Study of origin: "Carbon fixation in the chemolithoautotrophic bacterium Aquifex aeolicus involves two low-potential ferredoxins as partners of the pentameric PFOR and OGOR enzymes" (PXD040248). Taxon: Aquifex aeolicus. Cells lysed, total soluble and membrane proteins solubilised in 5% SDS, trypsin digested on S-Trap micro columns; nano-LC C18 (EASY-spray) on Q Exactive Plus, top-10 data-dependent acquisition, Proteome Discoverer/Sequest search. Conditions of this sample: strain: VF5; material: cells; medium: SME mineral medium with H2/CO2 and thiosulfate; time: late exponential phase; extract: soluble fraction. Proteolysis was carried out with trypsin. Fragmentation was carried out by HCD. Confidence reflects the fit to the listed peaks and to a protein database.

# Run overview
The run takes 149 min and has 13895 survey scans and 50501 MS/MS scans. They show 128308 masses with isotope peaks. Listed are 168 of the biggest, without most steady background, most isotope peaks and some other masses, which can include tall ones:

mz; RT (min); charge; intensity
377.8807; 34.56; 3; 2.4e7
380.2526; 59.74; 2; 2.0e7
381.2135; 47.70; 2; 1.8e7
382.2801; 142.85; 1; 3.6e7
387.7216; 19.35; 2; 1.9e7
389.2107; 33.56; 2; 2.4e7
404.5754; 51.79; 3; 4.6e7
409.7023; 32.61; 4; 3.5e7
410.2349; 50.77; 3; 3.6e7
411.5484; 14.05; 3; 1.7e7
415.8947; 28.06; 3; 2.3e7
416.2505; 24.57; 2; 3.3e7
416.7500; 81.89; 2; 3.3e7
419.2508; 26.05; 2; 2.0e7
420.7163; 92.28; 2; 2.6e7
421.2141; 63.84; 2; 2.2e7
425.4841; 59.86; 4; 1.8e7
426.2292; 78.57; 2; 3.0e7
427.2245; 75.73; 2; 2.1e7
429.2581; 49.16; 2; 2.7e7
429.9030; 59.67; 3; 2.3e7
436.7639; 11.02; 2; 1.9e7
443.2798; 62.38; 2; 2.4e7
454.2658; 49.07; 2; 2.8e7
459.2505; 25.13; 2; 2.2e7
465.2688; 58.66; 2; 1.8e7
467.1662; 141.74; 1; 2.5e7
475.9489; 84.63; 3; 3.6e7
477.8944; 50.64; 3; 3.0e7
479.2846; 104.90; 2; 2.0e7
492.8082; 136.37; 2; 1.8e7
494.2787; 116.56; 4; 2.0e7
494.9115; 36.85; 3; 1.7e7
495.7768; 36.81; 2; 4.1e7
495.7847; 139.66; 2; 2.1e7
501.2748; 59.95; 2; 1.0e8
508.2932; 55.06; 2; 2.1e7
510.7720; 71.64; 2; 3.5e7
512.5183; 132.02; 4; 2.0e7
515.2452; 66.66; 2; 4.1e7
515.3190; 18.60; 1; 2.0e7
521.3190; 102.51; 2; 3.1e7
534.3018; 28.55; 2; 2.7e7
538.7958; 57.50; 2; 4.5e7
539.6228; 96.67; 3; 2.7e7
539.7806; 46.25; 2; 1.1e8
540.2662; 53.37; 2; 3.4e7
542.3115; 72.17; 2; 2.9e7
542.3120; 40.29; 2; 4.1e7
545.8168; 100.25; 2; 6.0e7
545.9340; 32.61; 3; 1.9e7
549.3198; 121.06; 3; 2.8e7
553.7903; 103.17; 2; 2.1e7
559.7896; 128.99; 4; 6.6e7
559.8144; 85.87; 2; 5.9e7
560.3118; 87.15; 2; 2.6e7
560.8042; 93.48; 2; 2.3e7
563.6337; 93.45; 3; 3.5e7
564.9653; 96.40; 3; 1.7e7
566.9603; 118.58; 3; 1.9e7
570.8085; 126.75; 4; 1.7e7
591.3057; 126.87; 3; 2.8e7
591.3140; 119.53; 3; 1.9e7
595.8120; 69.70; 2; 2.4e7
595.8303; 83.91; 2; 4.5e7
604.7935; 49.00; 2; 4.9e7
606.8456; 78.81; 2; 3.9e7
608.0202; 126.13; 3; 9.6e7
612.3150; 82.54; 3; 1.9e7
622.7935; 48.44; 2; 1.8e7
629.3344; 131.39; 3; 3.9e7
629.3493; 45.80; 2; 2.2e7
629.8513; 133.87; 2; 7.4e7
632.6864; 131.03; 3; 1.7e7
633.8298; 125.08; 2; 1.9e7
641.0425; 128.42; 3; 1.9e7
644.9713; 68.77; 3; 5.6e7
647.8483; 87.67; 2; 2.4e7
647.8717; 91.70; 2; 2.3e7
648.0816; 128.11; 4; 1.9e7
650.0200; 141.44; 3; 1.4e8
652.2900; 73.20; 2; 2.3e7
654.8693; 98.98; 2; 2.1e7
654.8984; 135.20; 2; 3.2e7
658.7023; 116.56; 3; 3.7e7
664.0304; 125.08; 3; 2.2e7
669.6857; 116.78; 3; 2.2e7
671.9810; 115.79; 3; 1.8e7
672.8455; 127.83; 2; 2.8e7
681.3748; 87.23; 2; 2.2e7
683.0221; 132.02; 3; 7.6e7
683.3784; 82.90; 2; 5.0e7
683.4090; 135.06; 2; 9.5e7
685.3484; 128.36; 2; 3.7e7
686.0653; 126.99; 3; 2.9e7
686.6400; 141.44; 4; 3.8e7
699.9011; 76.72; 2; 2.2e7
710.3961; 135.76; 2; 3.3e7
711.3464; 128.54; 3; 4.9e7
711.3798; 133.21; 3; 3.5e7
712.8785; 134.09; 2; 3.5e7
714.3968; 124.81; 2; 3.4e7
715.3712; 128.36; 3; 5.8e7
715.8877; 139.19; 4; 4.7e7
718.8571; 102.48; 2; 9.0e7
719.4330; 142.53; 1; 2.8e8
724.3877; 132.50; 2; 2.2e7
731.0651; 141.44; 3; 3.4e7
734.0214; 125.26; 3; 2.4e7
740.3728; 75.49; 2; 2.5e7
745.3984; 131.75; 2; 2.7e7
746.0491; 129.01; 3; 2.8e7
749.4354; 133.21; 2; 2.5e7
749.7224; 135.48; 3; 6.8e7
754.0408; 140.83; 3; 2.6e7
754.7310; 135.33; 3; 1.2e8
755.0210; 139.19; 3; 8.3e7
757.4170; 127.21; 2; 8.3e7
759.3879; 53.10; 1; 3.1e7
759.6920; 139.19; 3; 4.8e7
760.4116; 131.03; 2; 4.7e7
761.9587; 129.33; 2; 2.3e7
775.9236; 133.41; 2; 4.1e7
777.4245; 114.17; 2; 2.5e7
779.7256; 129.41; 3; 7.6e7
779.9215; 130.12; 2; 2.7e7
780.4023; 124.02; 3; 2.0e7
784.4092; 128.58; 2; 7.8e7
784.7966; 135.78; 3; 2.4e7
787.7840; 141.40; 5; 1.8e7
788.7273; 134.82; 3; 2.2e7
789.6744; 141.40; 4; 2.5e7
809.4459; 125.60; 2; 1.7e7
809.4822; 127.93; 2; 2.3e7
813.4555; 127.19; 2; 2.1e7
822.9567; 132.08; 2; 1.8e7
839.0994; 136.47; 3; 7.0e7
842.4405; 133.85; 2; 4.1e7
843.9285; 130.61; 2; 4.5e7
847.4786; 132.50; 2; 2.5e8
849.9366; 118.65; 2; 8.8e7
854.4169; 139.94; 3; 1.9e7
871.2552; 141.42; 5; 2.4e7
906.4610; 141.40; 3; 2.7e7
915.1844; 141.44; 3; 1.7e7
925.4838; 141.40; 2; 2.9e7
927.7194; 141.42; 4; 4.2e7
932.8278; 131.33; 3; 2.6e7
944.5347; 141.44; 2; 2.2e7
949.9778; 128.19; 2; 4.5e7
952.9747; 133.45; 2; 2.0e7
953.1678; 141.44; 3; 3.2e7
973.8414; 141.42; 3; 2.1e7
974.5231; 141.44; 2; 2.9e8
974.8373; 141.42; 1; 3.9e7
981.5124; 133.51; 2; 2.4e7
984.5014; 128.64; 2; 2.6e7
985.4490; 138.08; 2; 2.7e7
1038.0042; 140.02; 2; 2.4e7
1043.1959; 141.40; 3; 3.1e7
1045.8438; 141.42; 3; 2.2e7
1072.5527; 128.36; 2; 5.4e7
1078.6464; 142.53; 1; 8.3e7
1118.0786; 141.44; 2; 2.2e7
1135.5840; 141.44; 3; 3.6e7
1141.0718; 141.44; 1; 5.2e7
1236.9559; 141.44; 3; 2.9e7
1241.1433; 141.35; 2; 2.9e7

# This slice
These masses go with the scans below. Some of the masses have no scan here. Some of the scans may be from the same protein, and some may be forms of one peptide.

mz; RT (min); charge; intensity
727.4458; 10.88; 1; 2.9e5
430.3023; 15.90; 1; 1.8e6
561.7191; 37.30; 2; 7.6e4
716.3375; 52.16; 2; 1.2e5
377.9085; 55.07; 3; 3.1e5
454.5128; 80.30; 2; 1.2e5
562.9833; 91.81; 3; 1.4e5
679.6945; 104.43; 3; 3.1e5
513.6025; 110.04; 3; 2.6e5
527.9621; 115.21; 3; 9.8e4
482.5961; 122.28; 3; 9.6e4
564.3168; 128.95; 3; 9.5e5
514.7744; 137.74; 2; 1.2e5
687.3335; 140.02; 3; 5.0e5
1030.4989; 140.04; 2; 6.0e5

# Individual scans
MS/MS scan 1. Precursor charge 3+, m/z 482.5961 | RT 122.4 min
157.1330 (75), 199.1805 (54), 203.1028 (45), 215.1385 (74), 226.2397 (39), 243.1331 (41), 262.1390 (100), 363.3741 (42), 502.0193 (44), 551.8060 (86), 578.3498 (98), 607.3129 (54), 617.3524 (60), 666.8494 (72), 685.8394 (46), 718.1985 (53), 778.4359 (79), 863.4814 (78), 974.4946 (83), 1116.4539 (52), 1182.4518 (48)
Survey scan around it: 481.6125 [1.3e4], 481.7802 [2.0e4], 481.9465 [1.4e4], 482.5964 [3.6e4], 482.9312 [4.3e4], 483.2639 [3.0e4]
Candidate sequences:
  LTEKDLEEILDK (99%)
Marked peaks:
ion	m/z
b2	215.1385
y2	262.1390
y9²⁺	551.8060
y10-H2O²⁺	607.3129
y5	617.3524
y11²⁺	666.8494
y8	974.4946

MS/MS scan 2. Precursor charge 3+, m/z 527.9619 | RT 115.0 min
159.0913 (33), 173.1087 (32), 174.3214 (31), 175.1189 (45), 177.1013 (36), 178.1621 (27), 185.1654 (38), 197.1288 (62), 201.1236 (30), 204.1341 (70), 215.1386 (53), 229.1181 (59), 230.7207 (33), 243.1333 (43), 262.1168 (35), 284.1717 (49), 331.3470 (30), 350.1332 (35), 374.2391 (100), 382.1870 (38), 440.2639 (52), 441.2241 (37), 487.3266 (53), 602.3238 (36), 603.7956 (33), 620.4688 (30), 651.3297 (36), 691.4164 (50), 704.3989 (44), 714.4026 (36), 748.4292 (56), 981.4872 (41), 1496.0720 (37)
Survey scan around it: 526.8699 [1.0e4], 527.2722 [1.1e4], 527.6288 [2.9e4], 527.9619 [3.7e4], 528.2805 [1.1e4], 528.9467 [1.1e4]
Candidate sequences:
  KLLYGEEGGFLGLGK at M+1 (90%)
Marked peaks:
ion	m/z
y2	204.1341
internal GGF	262.1168
internal YGE	350.1332
y4	374.2391
y5	487.3266
y7	691.4164
b6	704.3989
y8	748.4292

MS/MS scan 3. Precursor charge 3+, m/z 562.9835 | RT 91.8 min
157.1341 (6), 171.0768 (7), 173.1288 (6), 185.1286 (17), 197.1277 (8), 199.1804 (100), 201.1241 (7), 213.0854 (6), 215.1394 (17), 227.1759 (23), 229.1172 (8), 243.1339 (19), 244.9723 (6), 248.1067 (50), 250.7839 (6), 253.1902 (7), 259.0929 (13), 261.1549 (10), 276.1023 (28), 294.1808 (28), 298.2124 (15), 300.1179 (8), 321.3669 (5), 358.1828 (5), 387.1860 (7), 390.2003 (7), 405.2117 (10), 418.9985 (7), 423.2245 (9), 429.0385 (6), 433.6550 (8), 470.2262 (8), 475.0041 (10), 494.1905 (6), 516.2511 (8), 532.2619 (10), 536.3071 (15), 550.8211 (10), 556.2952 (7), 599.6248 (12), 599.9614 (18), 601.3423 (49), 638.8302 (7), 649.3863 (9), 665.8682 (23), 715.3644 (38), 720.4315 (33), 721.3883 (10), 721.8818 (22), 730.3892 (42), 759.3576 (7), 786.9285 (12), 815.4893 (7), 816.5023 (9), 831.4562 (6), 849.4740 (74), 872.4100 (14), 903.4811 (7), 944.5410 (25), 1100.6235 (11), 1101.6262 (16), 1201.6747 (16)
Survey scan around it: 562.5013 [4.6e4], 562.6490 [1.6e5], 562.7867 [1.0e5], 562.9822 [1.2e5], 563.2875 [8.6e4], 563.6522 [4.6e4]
Candidate sequences:
  IIEETGVENLKEAIK at M+1 (99%)
Marked peaks:
ion	m/z
a2	199.1804
b2	227.1759
internal ETGV	387.1860
y10²⁺	550.8211
y11²⁺	601.3423
y12²⁺	665.8682
y13-H2O²⁺	721.3883
y13-NH3²⁺	721.8818
y13²⁺	730.3892
y14²⁺	786.9285
y7	815.4893
y8	944.5410
y10	1100.6235
y10 13C	1101.6262
y11	1201.6747

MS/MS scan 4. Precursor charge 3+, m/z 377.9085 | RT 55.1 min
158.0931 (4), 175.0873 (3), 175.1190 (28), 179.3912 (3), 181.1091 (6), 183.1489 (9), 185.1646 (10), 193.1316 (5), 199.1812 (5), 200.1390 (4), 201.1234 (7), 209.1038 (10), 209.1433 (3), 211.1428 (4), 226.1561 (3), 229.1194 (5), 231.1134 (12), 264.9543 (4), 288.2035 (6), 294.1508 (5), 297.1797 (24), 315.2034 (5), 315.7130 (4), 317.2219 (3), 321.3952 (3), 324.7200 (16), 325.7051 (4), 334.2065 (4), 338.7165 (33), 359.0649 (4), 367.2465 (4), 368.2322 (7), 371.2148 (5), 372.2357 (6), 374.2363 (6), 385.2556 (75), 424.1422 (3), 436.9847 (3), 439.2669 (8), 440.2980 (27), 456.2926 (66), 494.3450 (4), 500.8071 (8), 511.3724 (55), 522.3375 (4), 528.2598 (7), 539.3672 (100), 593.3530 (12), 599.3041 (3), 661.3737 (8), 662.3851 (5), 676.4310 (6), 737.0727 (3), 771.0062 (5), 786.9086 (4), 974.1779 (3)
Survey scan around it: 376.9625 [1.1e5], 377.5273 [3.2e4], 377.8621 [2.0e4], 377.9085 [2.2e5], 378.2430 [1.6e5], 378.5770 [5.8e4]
Candidate sequences:
  RLLGVHAPIR (99%)
Marked peaks:
ion	m/z
y1-NH3	158.0931
y1	175.1190
internal HA-CO	181.1091
internal PI-CO	183.1489
y3²⁺	193.1316
internal HA	209.1038
internal PI	211.1428
y2	288.2035
y5²⁺	297.1797
b6²⁺	338.7165
y3-H2O	367.2465
y3-NH3	368.2322
precursor-NH3³⁺	372.2357
b7²⁺	374.2363
y3	385.2556
y4-NH3	439.2669
b4	440.2980
y4	456.2926
a5	511.3724
b5-NH3	522.3375
b5	539.3672
y5	593.3530
b6	676.4310

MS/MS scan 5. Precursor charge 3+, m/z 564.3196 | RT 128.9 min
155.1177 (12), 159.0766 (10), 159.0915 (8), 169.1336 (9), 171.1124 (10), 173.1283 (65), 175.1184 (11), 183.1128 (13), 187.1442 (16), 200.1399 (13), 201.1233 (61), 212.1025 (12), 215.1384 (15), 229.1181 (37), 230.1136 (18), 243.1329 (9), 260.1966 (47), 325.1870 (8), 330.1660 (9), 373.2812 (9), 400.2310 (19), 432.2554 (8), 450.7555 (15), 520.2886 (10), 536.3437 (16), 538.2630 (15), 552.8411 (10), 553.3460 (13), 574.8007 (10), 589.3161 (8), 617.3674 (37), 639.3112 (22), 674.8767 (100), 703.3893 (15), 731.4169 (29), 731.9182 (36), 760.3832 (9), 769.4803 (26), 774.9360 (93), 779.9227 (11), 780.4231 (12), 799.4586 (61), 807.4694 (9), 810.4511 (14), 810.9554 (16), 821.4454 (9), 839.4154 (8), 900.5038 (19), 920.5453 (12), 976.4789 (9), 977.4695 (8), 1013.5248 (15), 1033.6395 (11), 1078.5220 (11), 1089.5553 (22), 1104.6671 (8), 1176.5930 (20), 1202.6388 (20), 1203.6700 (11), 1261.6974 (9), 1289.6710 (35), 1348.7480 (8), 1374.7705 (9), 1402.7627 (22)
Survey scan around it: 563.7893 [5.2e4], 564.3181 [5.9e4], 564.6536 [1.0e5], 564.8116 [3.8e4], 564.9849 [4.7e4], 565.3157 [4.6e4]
Candidate sequences:
  AASLDEALIRDYLIK (99%)
Marked peaks:
ion	m/z
y3²⁺	187.1442
b3-H2O	212.1025
b3	230.1136
y2	260.1966
b4-H2O	325.1870
y3	373.2812
y4	536.3437
y9²⁺	552.8411
y9²⁺ 13C	553.3460
y10²⁺	617.3674
y11²⁺	674.8767
y12²⁺	731.4169
y12²⁺ 13C	731.9182
y13²⁺	774.9360
y6	807.4694
y14²⁺	810.4511
y14²⁺ 13C	810.9554
y7	920.5453
y8	1033.6395
y9	1104.6671
y11	1348.7480

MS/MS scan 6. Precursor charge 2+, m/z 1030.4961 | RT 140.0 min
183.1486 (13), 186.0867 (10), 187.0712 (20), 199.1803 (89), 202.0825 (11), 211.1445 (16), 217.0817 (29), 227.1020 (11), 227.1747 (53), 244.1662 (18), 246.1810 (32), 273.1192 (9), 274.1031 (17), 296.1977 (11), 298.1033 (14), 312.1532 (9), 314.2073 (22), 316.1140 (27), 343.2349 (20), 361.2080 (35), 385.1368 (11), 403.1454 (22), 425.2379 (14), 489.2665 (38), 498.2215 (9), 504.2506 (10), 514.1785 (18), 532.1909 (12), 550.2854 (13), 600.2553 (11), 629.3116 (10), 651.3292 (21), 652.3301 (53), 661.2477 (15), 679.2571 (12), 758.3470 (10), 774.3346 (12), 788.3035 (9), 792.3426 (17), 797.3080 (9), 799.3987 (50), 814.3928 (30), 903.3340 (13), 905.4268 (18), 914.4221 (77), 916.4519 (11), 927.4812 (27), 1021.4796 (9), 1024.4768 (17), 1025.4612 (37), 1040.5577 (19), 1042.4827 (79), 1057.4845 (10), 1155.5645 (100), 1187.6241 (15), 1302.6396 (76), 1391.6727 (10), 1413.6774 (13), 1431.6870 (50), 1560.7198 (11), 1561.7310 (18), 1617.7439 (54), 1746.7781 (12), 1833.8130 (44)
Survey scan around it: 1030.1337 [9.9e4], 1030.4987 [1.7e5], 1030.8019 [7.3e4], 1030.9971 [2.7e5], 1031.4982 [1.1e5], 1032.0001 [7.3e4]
Candidate sequences:
  ILSEGEEFLQDFYQDVK (99%)
Marked peaks:
ion	m/z
internal EG	187.0712
a2	199.1803
internal SE	217.0817
b2	227.1747
y2	246.1810
internal SEG	274.1031
b3-H2O	296.1977
internal EGE-H2O	298.1033
b3	314.2073
internal EGE	316.1140
y3	361.2080
internal SEGE	403.1454
b4-H2O	425.2379
y4	489.2665
b6	629.3116
y5	652.3301
y6	799.3987
b8	905.4268
y7	914.4221
precursor-H2O²⁺	1021.4796
y8-H2O	1024.4768
y8-NH3	1025.4612
y8	1042.4827
y9	1155.5645
y10	1302.6396
y11-H2O	1413.6774
y11	1431.6870
y12	1560.7198
y12 13C	1561.7310
y13	1617.7439
y14	1746.7781
y15	1833.8130

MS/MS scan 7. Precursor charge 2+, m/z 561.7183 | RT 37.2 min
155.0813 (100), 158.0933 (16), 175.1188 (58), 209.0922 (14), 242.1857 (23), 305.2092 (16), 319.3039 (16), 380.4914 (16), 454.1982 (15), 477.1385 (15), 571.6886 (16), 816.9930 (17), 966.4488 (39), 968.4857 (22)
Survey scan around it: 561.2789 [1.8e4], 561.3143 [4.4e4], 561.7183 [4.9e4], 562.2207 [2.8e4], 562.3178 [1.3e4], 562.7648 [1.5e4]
Candidate sequences: unknown

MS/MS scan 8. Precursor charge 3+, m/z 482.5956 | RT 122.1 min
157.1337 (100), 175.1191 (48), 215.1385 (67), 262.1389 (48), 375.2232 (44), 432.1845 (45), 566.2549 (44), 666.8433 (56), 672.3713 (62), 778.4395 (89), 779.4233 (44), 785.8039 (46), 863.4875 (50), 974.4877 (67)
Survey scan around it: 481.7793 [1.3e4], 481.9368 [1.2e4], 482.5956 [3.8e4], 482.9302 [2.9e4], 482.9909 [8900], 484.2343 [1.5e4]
The same precursor as scan 1 and at about the same time. Shared peaks include scan 1's b2, y2 and y11²⁺.
Candidate sequences:
  LTEKDLEEILDK (90%)
Marked peaks:
ion	m/z
b2	215.1385
y2	262.1389
y3	375.2232
y11²⁺	666.8433

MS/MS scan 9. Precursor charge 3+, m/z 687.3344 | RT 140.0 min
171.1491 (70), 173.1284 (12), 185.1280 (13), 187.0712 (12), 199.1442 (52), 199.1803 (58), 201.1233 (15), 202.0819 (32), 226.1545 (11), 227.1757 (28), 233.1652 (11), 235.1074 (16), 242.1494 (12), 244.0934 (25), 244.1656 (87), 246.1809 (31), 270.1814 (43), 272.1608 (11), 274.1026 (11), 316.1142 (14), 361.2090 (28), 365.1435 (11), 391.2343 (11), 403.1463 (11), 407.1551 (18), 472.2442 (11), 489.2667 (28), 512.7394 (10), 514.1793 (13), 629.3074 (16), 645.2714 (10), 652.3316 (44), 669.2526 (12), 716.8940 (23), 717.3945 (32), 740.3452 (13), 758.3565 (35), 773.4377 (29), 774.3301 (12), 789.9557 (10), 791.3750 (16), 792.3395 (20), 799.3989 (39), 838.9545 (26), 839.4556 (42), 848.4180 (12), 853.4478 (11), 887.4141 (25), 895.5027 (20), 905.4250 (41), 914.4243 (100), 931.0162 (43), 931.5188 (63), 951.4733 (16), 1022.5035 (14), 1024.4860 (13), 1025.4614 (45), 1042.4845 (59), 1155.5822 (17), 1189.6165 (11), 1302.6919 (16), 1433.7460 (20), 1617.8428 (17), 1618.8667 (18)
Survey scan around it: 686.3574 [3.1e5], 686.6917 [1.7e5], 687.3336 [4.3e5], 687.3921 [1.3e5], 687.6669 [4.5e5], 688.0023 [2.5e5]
Same neutral mass as scan 6, in a different charge state and at about the same time. Shared peaks include scan 6's b8, y2, y3, y4, y5, y6, y7 and y8.
Candidate sequences:
  ILSEGEEFLQDFYQDVK (99%)
Marked peaks:
ion	m/z
a2	199.1803
b2	227.1757
y2	246.1809
internal SEG	274.1026
internal EGE	316.1142
y3	361.2090
internal SEGE	403.1463
internal YQD	407.1551
y4-NH3	472.2442
y4	489.2667
y8-H2O²⁺	512.7394
y5	652.3316
b7-H2O	740.3452
b7	758.3565
y6	799.3989
b8-H2O	887.4141
b8	905.4250
y7	914.4243
y8-NH3	1025.4614
y8	1042.4845

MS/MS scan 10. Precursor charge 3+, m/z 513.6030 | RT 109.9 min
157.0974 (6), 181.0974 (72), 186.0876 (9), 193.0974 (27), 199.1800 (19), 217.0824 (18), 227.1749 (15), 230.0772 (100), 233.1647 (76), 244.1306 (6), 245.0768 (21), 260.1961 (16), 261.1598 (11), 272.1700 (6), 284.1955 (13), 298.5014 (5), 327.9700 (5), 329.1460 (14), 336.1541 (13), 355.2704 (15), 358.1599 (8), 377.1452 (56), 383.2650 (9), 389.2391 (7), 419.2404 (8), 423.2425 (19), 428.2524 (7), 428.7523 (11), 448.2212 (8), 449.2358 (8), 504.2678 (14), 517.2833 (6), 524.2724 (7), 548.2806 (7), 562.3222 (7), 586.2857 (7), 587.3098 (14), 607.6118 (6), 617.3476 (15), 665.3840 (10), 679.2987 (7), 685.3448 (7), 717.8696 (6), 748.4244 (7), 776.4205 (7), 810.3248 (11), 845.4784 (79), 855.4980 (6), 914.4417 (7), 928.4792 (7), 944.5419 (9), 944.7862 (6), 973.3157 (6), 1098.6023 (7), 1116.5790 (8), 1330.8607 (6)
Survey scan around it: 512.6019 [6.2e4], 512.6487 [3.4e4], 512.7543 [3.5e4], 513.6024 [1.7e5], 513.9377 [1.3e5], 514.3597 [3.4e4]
Candidate sequences: no reliable match

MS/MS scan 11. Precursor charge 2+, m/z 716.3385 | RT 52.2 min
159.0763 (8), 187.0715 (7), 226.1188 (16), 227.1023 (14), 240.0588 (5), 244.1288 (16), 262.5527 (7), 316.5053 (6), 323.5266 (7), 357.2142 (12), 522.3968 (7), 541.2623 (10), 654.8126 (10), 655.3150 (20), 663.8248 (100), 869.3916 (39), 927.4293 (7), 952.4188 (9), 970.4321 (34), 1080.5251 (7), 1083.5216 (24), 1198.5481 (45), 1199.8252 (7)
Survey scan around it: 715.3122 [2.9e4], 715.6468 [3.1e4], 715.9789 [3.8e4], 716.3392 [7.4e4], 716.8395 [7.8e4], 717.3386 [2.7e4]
Candidate sequences: no reliable match

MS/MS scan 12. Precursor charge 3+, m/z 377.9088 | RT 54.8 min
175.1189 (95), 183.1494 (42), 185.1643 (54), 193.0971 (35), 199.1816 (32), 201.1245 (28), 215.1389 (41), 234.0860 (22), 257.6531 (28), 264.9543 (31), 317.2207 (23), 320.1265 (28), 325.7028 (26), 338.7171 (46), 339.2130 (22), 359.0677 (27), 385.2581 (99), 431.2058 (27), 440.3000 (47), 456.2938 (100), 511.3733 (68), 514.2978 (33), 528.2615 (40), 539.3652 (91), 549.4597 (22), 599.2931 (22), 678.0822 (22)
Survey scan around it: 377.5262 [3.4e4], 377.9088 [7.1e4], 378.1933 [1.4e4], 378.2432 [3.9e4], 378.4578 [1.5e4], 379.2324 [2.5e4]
The same precursor as scan 4 and at about the same time. The peaks in common include scan 4's b4, b5, b6²⁺, y1, y3 and y4.
Candidate sequences:
  RLLGVHAPIR (99%)
Marked peaks:
ion	m/z
y1	175.1189
b6²⁺	338.7171
y3	385.2581
b4	440.3000
y4	456.2938
a5	511.3733
b5	539.3652

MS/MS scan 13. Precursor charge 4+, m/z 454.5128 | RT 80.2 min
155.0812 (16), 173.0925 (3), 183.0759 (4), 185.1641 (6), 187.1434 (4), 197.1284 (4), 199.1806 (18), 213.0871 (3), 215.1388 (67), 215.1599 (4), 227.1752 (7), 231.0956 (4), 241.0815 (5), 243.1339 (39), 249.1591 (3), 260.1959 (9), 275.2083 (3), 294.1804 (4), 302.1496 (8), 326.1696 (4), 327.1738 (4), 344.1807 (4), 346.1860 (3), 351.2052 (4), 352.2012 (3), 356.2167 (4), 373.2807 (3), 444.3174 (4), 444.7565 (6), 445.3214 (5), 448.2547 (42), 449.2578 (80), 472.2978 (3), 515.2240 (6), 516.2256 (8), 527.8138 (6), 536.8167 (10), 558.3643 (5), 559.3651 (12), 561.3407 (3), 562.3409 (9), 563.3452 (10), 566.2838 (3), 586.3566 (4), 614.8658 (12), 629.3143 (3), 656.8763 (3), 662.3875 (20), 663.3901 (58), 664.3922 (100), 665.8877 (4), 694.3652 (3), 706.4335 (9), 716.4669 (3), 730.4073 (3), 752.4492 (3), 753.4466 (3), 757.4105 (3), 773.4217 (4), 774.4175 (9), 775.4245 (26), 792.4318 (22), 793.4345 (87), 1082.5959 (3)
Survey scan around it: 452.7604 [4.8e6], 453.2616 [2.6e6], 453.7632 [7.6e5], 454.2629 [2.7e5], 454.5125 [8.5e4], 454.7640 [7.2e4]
Candidate sequences:
  IIEETGVENLKEAIKK at M+1 (90%)
Marked peaks:
ion	m/z
a2	199.1806
b2	227.1752
y2	275.2083
b3	356.2167
y8²⁺	472.2978
y9-H2O²⁺	527.8138
y9²⁺	536.8167
y10²⁺	586.3566
y11²⁺	614.8658
y12-NH3²⁺	656.8763
y6	716.4669

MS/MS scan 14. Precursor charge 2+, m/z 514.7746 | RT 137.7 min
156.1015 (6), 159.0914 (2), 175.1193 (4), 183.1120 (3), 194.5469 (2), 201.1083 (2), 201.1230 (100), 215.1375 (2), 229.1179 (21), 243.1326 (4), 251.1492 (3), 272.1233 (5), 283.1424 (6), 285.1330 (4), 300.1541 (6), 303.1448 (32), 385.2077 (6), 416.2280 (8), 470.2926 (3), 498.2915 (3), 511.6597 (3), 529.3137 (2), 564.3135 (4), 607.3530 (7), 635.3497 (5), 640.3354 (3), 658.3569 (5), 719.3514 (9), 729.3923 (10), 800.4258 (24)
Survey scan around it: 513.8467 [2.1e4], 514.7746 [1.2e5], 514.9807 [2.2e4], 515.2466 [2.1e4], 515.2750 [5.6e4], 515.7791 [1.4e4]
Candidate sequences:
  DIAAELLHF (99%)
Marked peaks:
ion	m/z
a2	201.1230
internal EL-CO	215.1375
b2	229.1179
internal EL	243.1326
internal LH	251.1492
internal AAE	272.1233
y2-H2O	285.1330
b3	300.1541
y2	303.1448
internal IAAE	385.2077
y3	416.2280
y4	529.3137
y5	658.3569
y6	729.3923
y7	800.4258

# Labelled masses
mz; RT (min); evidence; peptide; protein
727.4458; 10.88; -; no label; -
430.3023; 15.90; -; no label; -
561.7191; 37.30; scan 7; no label; -
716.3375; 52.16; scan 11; no label; -
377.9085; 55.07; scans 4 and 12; RLLGVHAPIR; Uncharacterized protein (O66716)
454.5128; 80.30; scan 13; IIEETGVENLKEAIKK at M+1; Uncharacterized protein (O66716)
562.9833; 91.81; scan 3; IIEETGVENLKEAIK at M+1; Uncharacterized protein (O66716)
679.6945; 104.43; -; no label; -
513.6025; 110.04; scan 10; no label; -
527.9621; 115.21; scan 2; KLLYGEEGGFLGLGK at M+1; Uncharacterized protein (O66716)
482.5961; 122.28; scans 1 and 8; LTEKDLEEILDK; Uncharacterized protein (O66716)
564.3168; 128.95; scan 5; AASLDEALIRDYLIK; Uncharacterized protein (O66716)
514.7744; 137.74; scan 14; DIAAELLHF; Uncharacterized protein (O66716)
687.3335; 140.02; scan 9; ILSEGEEFLQDFYQDVK; Uncharacterized protein (O66716)
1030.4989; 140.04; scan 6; ILSEGEEFLQDFYQDVK; Uncharacterized protein (O66716)

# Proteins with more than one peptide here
- Scans 1, 2, 3, 4, 5, 6, 8, 9, 12, 13 and 14: 8 peptides of Uncharacterized protein (aq_397, O66716). These scans cover residues 12-43, 61-72, 83-112, 140-148 and 255-264 of its 272 residues.